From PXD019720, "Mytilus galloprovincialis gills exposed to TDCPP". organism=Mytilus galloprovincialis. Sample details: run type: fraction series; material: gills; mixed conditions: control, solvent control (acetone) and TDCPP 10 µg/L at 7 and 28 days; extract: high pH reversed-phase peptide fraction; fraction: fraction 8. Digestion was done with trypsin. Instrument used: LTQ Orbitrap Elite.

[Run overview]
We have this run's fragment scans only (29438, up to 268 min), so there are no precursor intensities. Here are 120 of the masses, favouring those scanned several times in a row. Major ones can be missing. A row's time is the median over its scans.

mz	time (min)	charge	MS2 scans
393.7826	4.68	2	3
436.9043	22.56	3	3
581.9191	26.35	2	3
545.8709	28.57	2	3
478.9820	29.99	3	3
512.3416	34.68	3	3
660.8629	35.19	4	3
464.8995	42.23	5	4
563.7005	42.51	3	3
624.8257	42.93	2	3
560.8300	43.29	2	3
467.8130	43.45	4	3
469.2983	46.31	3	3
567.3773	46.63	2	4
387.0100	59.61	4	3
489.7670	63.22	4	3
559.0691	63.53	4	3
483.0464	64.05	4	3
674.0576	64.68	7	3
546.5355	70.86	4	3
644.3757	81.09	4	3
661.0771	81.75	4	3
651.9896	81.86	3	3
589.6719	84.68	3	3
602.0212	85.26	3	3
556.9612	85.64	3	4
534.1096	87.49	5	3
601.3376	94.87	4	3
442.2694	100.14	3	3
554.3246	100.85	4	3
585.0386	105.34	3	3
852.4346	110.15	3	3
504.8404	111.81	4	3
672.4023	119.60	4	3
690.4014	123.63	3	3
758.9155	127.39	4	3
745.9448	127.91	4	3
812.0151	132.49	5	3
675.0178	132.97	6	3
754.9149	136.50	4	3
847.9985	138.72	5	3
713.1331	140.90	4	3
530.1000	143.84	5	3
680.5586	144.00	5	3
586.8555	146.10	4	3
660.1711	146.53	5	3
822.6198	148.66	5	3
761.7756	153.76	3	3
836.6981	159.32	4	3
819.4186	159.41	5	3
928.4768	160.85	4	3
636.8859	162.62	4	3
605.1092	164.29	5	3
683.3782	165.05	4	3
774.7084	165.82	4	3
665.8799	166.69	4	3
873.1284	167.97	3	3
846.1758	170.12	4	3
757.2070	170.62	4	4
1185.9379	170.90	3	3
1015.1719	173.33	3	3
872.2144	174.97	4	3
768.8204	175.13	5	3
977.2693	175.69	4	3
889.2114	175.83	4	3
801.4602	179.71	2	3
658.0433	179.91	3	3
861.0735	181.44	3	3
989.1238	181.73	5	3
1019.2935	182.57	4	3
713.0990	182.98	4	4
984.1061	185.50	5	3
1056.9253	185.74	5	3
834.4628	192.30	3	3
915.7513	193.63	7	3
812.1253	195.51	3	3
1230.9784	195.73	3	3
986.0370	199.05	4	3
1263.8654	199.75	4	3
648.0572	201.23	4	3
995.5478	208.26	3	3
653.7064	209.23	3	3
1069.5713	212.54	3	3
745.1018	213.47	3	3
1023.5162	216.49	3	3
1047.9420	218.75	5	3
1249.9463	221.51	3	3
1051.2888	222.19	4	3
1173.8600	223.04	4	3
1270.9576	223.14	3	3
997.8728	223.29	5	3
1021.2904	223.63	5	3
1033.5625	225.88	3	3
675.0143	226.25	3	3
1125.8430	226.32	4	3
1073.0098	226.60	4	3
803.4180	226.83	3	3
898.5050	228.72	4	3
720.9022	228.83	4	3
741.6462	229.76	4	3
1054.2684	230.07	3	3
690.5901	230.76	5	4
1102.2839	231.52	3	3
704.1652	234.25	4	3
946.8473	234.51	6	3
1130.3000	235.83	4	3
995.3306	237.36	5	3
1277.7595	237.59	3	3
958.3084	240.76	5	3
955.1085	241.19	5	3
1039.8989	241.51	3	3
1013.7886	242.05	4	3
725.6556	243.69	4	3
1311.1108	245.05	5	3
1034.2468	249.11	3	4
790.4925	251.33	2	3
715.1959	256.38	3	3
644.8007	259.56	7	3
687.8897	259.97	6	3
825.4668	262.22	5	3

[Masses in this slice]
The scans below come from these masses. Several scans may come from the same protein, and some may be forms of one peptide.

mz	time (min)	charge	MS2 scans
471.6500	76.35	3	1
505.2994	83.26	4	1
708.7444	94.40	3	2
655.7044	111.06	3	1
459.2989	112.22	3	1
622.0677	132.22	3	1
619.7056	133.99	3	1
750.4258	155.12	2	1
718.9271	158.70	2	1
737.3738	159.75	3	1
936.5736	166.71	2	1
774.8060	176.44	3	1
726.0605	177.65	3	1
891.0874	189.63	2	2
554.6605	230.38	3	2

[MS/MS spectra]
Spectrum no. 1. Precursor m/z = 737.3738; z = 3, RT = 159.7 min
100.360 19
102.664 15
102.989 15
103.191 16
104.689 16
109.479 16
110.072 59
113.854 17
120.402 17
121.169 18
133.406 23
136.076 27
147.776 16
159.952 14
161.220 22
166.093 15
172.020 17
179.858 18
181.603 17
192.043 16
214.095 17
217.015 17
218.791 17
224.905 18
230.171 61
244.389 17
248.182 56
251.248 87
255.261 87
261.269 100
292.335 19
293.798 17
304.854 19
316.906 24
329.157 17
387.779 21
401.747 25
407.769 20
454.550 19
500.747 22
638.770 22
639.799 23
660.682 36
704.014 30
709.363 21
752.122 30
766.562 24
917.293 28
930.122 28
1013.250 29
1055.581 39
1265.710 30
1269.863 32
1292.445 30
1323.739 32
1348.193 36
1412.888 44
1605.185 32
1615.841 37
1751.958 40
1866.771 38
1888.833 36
Leading candidate: not identified

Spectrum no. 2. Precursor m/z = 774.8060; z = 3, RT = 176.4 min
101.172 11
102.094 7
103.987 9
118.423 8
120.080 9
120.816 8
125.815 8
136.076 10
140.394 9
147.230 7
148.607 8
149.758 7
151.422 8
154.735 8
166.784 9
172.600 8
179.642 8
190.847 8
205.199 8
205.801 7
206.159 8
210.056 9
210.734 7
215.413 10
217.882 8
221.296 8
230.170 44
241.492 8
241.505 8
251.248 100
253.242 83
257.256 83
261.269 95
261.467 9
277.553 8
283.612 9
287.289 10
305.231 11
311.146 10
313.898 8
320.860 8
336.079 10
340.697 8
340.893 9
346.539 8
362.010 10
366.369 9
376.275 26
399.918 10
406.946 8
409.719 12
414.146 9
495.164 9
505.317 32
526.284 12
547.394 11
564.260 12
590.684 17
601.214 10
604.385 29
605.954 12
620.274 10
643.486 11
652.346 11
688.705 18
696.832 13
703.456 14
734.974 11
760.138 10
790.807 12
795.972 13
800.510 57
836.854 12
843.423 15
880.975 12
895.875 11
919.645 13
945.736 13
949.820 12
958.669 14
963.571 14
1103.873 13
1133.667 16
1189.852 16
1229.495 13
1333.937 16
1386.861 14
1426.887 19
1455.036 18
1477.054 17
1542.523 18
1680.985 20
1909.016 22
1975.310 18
Leading candidate: (tmt)-FGDK(tmt)LNLLYPVVEK(tmt)
Match probability: 90%
Fragment annotation:
| m/z | ion |
|---|---|
| 120.080 | immonium F |
| 136.076 | immonium Y |
| 230.170 | whole tag |
| 376.275 | y1 |
| 505.317 | y2 |
| 604.385 | y3 |
| 703.456 | y4 |
| 800.510 | y5 |
| 963.571 | y6 |
| 1133.667 | b6 |

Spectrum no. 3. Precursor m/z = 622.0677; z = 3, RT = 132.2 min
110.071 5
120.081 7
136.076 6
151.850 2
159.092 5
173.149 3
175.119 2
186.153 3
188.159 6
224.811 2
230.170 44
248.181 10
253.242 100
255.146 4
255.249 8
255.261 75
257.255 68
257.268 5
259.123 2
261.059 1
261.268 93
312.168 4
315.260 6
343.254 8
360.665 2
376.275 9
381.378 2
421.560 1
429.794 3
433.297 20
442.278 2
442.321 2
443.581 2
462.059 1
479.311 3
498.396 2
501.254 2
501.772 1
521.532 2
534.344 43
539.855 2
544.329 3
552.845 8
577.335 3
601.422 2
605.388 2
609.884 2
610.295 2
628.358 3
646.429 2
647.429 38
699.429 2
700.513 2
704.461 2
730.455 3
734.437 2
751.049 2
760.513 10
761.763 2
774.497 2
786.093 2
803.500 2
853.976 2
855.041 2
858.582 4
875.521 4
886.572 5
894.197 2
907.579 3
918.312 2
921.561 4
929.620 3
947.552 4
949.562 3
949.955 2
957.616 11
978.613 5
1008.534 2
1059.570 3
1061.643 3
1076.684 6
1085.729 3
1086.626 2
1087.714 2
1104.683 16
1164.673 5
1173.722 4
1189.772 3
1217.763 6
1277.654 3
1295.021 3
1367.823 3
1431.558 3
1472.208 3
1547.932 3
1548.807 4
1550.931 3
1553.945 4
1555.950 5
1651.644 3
Leading candidate: (tmt)-IK(tmt)GEAFILTGK(tmt)
Match probability: 75%
Fragment annotation:
| m/z | ion |
|---|---|
| 120.081 | immonium F |
| 230.170 | whole tag |
| 315.260 | a1 |
| 343.254 | b1 |
| 376.275 | y1 |
| 433.297 | y2 |
| 479.311 | b5²⁺ |
| 534.344 | y3 |
| 544.329 | b6-NH3²⁺ |
| 552.845 | b6²⁺ |
| 647.429 | y4 |
| 700.513 | b2 |
| 760.513 | y5 |
| 858.582 | a4 |
| 886.572 | b4 |
| 907.579 | y6 |
| 929.620 | a5 |
| 957.616 | b5 |
| 978.613 | y7 |
| 1076.684 | a6 |
| 1104.683 | b6 |
| 1164.673 | y9 |
| 1189.772 | a7 |
| 1217.763 | b7 |

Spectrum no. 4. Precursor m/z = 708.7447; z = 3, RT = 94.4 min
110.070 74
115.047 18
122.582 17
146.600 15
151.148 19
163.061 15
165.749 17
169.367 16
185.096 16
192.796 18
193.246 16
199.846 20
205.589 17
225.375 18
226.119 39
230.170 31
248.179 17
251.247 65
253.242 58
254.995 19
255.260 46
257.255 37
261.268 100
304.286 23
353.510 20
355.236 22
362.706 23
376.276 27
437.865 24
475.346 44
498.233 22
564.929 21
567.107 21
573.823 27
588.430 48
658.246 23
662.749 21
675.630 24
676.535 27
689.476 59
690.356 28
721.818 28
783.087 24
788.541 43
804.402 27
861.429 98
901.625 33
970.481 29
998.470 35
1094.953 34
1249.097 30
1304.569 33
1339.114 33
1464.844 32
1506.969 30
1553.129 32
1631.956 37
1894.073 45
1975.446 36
Leading candidate: (tmt)-AGGGSSGTGHPQIVTLVK(tmt)
Match probability: 99%
Fragment annotation:
| m/z | ion |
|---|---|
| 110.070 | immonium H |
| 230.170 | whole tag |
| 376.276 | y1 |
| 475.346 | y2 |
| 588.430 | y3 |
| 689.476 | y4 |
| 788.541 | y5 |
| 804.402 | b8 |
| 861.429 | b9 |
| 901.625 | y6 |
| 998.470 | b10 |

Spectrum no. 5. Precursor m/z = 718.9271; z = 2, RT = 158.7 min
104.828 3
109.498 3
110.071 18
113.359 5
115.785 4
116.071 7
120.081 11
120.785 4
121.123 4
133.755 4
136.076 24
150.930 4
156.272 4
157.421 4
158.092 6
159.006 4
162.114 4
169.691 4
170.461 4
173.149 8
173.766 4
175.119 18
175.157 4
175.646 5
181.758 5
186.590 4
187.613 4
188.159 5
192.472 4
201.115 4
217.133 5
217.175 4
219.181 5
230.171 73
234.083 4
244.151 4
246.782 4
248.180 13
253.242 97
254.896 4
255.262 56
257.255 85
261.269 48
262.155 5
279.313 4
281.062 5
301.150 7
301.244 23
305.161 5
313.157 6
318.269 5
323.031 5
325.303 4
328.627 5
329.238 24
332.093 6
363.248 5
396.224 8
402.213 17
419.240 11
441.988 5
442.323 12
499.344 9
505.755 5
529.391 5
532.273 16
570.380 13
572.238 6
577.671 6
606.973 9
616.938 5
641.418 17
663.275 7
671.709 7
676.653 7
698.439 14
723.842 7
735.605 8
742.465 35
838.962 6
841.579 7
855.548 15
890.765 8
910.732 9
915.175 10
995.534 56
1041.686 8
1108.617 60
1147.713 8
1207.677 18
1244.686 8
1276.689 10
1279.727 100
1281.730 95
Leading candidate: (tmt)-VIGAATLYPFR
Match probability: 99%
Fragment annotation:
| m/z | ion |
|---|---|
| 120.081 | immonium F |
| 136.076 | immonium Y |
| 158.092 | y1-NH3 |
| 175.119 | y1 |
| 230.171 | whole tag |
| 301.150 | int. GAAT |
| 301.244 | a1 |
| 305.161 | y2-NH3 |
| 329.238 | b1 |
| 402.213 | y3-NH3 |
| 419.240 | y3 |
| 442.323 | b2 |
| 499.344 | b3 |
| 570.380 | b4 |
| 641.418 | b5 |
| 742.465 | b6 |
| 855.548 | b7 |
| 995.534 | y9 |
| 1108.617 | y10 |

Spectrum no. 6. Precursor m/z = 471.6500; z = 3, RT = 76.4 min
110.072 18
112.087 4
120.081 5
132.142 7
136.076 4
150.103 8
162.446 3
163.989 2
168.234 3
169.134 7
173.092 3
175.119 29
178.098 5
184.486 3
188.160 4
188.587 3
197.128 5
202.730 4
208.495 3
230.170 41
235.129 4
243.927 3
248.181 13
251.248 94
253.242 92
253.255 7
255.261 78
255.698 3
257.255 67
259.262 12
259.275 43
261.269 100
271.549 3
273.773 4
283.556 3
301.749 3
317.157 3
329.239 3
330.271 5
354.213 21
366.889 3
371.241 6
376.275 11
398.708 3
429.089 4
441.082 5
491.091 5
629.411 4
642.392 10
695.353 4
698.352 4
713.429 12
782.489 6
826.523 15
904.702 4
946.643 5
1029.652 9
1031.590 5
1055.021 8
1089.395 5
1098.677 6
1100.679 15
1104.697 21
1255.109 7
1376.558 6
Leading candidate: (tmt)-K(tmt)LAATVPVR
Match probability: 80%
Fragment annotation:
| m/z | ion |
|---|---|
| 112.087 | immonium R-NH3 |
| 175.119 | y1 |
| 230.170 | whole tag |
| 354.213 | y3-NH3 |
| 371.241 | y3 |
| 642.392 | y6 |
| 713.429 | y7 |
| 826.523 | y8 |

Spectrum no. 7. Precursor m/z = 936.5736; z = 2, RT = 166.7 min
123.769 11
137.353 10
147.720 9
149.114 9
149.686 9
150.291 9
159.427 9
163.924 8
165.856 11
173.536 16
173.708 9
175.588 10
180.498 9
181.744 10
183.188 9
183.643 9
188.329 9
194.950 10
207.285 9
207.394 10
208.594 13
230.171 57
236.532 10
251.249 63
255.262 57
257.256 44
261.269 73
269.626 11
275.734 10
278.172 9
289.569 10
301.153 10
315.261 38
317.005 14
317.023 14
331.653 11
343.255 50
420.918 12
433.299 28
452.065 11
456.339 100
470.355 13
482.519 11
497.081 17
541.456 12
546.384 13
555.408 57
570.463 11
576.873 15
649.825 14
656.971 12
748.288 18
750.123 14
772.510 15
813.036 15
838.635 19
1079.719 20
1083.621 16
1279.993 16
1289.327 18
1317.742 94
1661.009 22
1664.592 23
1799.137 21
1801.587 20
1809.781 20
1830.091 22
Leading candidate: (tmt)-ILVPNSTAGMIIGK(tmt)
Match probability: 90%
Fragment annotation:
| m/z | ion |
|---|---|
| 230.171 | whole tag |
| 315.261 | a1 |
| 343.255 | b1 |
| 433.299 | y2 |
| 456.339 | b2 |
| 546.384 | y3 |
| 555.408 | b3 |
| 1317.742 | y11 |

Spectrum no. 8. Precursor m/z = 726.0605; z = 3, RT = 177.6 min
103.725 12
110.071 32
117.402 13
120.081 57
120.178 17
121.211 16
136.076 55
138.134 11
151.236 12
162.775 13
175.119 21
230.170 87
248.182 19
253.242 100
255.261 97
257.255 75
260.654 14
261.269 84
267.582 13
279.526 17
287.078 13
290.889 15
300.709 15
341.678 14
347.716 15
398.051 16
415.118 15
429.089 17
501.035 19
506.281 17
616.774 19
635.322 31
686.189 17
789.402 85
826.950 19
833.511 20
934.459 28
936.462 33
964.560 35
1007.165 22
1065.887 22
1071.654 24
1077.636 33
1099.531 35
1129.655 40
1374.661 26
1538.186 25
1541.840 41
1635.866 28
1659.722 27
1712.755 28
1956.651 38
Leading candidate: (tmt)-FEEPGFYLMGFK(tmt)PR
Match probability: 99%
Fragment annotation:
| m/z | ion |
|---|---|
| 120.081 | immonium F |
| 136.076 | immonium Y |
| 175.119 | y1 |
| 230.170 | whole tag |
| 506.281 | b2 |
| 635.322 | b3 |
| 789.402 | b5 |
| 826.950 | y12-H2O²⁺ |
| 833.511 | y5 |
| 936.462 | b6 |
| 964.560 | y6 |
| 1077.636 | y7 |
| 1099.531 | b7 |
| 1541.840 | y11 |

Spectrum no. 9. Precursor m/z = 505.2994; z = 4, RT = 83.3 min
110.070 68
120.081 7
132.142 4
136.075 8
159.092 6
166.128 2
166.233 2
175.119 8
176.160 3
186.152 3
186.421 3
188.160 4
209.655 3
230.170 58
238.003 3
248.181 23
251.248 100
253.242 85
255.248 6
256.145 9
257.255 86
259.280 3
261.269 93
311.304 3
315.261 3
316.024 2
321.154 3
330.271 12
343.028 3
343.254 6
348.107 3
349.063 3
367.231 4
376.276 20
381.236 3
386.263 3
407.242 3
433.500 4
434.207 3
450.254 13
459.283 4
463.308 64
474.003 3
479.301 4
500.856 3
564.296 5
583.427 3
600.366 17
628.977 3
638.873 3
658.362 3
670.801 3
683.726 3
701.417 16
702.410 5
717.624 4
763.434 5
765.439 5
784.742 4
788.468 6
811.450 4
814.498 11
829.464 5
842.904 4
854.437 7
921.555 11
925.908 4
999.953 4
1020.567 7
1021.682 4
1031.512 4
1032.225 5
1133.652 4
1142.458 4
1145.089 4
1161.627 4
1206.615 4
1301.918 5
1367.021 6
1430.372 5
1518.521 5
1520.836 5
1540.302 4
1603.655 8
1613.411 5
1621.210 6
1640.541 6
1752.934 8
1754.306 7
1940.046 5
Leading candidate: (tmt)-GYNK(tmt)PWLTHSK(tmt)
Match probability: 99%
Fragment annotation:
| m/z | ion |
|---|---|
| 110.070 | immonium H |
| 136.075 | immonium Y |
| 159.092 | immonium W |
| 230.170 | whole tag |
| 376.276 | y1 |
| 450.254 | b2 |
| 463.308 | y2 |
| 564.296 | b3 |
| 600.366 | y3 |
| 701.417 | y4 |
| 814.498 | y5 |
| 921.555 | b4 |

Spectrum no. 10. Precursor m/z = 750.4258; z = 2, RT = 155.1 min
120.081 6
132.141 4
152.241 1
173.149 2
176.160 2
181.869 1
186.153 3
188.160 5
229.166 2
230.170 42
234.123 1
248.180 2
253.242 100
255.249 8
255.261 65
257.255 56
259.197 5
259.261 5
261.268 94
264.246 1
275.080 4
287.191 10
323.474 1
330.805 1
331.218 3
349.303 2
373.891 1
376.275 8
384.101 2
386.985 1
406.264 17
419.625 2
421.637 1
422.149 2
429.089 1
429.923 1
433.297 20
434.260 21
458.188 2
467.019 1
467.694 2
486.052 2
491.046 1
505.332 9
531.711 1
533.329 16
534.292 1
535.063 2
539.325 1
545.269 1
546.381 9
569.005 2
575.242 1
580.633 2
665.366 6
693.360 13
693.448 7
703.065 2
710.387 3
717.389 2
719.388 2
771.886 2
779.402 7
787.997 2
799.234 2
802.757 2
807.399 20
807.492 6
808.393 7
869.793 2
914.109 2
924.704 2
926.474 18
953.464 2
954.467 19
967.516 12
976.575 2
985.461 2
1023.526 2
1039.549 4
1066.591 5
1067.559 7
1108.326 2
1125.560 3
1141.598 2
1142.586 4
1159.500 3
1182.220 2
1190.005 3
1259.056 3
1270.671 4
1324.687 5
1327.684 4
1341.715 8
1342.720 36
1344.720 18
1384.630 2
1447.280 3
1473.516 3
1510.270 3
Leading candidate: (tmt)-GFVC(cam)NFLGK(tmt)
Match probability: 99%
Fragment annotation:
| m/z | ion |
|---|---|
| 120.081 | immonium F |
| 230.170 | whole tag |
| 259.197 | a1 |
| 287.191 | b1 |
| 376.275 | y1 |
| 406.264 | a2 |
| 422.149 | int. C(cam)NF |
| 433.297 | y2 |
| 434.260 | b2 |
| 505.332 | a3 |
| 533.329 | b3 |
| 546.381 | y3 |
| 665.366 | a4 |
| 693.360 | b4 |
| 693.448 | y4 |
| 779.402 | a5 |
| 807.399 | b5 |
| 807.492 | y5 |
| 926.474 | a6 |
| 954.467 | b6 |
| 967.516 | y6 |
| 1066.591 | y7 |
| 1067.559 | b7 |

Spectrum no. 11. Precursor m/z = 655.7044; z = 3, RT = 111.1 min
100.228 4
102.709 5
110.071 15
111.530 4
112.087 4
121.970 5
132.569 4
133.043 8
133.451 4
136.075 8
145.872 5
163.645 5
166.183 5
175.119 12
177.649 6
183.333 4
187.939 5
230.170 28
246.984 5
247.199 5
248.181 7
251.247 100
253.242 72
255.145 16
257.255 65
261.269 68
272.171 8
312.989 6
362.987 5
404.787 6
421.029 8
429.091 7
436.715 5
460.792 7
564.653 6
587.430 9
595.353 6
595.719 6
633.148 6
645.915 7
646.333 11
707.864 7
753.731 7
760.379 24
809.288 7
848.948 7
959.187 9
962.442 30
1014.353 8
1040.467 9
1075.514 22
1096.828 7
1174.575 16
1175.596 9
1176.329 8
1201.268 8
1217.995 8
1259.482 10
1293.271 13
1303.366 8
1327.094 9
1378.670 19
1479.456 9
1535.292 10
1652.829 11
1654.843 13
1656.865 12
Leading candidate: (tmt)-K(tmt)GFVLSDNTC(cam)IPR
Match probability: 99%
Fragment annotation:
| m/z | ion |
|---|---|
| 112.087 | immonium R-NH3 |
| 133.043 | immonium C(cam) |
| 175.119 | y1 |
| 230.170 | whole tag |
| 255.145 | y2-NH3 |
| 272.171 | y2 |
| 587.430 | b1 |
| 646.333 | y5 |
| 760.379 | y6 |
| 962.442 | y8 |
| 1075.514 | y9 |
| 1174.575 | y10 |
| 1378.670 | y12 |

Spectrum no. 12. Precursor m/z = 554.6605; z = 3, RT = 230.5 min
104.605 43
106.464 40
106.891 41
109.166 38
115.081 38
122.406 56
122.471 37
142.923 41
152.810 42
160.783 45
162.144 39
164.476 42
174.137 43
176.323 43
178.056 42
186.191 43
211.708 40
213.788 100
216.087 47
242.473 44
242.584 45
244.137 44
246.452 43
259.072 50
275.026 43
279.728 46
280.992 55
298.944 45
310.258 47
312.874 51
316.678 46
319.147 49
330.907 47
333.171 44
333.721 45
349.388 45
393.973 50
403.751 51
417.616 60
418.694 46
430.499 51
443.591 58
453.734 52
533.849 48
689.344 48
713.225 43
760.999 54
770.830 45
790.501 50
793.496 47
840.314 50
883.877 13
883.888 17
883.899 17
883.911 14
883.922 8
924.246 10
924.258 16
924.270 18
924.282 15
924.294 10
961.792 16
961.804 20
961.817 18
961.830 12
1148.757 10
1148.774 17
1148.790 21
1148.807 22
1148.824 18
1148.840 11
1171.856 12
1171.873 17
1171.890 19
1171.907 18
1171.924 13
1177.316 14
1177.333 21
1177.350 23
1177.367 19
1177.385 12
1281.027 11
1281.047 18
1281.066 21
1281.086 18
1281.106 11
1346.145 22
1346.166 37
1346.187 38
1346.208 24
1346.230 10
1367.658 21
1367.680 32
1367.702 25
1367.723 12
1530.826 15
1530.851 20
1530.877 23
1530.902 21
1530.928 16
Leading candidate: no peptide assigned

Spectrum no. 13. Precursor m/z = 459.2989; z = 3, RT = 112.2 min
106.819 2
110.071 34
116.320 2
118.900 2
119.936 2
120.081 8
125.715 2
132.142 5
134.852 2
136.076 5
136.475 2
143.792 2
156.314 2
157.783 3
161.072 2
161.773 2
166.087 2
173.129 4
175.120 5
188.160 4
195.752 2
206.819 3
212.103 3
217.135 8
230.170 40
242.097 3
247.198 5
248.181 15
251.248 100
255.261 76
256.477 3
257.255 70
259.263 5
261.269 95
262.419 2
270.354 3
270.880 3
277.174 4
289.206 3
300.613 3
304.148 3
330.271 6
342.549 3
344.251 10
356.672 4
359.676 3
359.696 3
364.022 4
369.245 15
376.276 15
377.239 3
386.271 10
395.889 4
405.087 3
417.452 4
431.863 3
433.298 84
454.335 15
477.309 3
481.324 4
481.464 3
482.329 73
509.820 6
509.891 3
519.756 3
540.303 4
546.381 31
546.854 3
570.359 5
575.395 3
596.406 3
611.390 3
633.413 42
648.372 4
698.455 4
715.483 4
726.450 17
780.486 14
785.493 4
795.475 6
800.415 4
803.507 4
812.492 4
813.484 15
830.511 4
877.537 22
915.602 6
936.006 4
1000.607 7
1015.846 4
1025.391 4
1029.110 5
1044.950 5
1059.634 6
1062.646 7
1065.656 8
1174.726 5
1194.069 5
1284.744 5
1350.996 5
Leading candidate: (tmt)-RIPFSLGK(tmt)
Match probability: 99%
Fragment annotation:
| m/z | ion |
|---|---|
| 120.081 | immonium F |
| 230.170 | whole tag |
| 376.276 | y1 |
| 386.271 | b1 |
| 433.298 | y2 |
| 482.329 | b2-NH3 |
| 546.381 | y3 |
| 596.406 | b3 |
| 633.413 | y4 |
| 726.450 | b4-NH3 |
| 780.486 | y5 |
| 812.492 | b5-H2O |
| 813.484 | b5-NH3 |
| 830.511 | b5 |
| 877.537 | y6 |
| 1000.607 | b7 |

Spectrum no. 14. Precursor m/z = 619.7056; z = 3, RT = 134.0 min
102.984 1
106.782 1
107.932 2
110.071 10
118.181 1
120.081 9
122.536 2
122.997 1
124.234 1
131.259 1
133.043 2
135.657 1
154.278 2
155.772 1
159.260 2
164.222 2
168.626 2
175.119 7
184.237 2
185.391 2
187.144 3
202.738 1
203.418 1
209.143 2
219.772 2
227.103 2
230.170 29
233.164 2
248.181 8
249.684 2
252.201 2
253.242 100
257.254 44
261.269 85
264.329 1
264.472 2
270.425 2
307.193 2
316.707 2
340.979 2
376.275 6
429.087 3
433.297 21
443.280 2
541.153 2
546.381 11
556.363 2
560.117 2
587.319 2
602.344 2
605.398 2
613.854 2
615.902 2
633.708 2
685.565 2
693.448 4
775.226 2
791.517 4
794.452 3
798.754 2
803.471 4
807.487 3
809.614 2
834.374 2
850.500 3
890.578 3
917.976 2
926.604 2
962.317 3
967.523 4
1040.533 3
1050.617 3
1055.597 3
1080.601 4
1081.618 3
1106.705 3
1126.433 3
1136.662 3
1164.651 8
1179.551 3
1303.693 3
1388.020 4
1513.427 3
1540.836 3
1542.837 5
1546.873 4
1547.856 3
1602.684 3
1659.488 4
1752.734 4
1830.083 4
Compared with scan 10, this peptide measures about 357.26 Da heavier. The peaks in common include scan 10's y1, y2, y3, y4, y5 and y6. Shifted by that mass: that scan's b2 to 791.517 (b3 here), b3 to 890.578 (b4 here), b4 to 1050.617 (b5 here), b5 to 1164.651 (b6 here).
Leading candidate: (tmt)-K(tmt)GFVC(cam)NFLGK(tmt)
Match probability: 90%
Fragment annotation:
| m/z | ion |
|---|---|
| 120.081 | immonium F |
| 133.043 | immonium C(cam) |
| 230.170 | whole tag |
| 376.275 | y1 |
| 433.297 | y2 |
| 546.381 | y3 |
| 693.448 | y4 |
| 791.517 | b3 |
| 807.487 | y5 |
| 890.578 | b4 |
| 967.523 | y6 |
| 1050.617 | b5 |
| 1136.662 | a6 |
| 1164.651 | b6 |

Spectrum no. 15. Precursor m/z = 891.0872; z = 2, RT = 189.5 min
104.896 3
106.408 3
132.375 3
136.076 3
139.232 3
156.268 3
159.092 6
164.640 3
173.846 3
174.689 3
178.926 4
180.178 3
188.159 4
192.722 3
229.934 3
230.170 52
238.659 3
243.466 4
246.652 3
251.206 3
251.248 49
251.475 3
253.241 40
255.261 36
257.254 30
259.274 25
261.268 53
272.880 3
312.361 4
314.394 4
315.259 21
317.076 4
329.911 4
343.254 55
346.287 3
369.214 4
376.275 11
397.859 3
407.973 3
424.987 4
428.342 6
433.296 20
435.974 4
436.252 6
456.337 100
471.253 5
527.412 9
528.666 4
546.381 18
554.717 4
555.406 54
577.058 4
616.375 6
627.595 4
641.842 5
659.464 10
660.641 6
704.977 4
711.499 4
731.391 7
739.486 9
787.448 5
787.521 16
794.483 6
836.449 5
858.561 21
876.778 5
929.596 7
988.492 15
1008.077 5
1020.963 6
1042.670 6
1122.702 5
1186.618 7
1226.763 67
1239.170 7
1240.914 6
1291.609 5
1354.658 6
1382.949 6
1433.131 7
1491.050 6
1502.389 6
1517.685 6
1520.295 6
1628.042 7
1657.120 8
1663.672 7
Leading candidate: (tmt)-ILVPSIAAGAIIGK(tmt)
Match probability: 99%
Fragment annotation:
| m/z | ion |
|---|---|
| 230.170 | whole tag |
| 315.259 | a1 |
| 343.254 | b1 |
| 369.214 | int. PSIA |
| 376.275 | y1 |
| 428.342 | a2 |
| 433.296 | y2 |
| 456.337 | b2 |
| 527.412 | a3 |
| 546.381 | y3 |
| 555.406 | b3 |
| 659.464 | y4 |
| 711.499 | a5 |
| 739.486 | b5 |
| 787.521 | y6 |
| 858.561 | y7 |
| 929.596 | y8 |
| 1122.702 | b10 |
| 1226.763 | y11 |

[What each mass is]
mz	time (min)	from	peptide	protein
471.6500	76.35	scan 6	(tmt)-K(tmt)LAATVPVR (uncertain)	Uncharacterized protein (A0A8B6CFP2), if the peptide is right
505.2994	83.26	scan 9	(tmt)-GYNK(tmt)PWLTHSK(tmt)	Uncharacterized protein (A0A8B6CFP2)
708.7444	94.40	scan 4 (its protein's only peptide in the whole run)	(tmt)-AGGGSSGTGHPQIVTLVK(tmt)	Host cell factor (A0A8B6BJ44) (rests on one peptide)
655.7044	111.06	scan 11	(tmt)-K(tmt)GFVLSDNTC(cam)IPR	Zonadhesin (A0A8B6D481)
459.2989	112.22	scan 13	(tmt)-RIPFSLGK(tmt)	DNA helicase (A0A8B6G8E2)
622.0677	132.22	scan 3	(tmt)-IK(tmt)GEAFILTGK(tmt) (uncertain)	-
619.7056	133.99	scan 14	(tmt)-K(tmt)GFVC(cam)NFLGK(tmt)	Zonadhesin (A0A8B6D481)
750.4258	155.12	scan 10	(tmt)-GFVC(cam)NFLGK(tmt)	Zonadhesin (A0A8B6D481)
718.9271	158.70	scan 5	(tmt)-VIGAATLYPFR	Uncharacterized protein (A0A8B6GUJ5)
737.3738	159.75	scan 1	unknown	-
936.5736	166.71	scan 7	(tmt)-ILVPNSTAGMIIGK(tmt)	RNA-binding protein Nova (A0A8B6DHI6)
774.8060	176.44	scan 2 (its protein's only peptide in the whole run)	(tmt)-FGDK(tmt)LNLLYPVVEK(tmt)	glutamate synthase (ferredoxin) (A0A8B6E3G0) (rests on one peptide)
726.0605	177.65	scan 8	(tmt)-FEEPGFYLMGFK(tmt)PR	DNA helicase (A0A8B6G8E2)
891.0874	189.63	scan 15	(tmt)-ILVPSIAAGAIIGK(tmt)	RNA-binding protein Nova (A0A8B6DHI6)
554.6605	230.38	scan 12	unknown	-

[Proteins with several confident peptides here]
- Scans 7 and 15: 2 peptides of RNA-binding protein Nova (MGAL_10B056144, A0A8B6DHI6). These scans cover residues 47-60 and 142-155 of its 604 residues.
- Scans 8 and 13: 2 peptides of DNA helicase (MGAL_10B081820, A0A8B6G8E2). These scans cover residues 250-257 and 332-345 of its 602 residues.
- Scans 10, 11 and 14: 3 peptides of Zonadhesin (MGAL_10B036615, A0A8B6D481). These scans cover residues 995-1007 and 2018-2027 of its 2485 residues.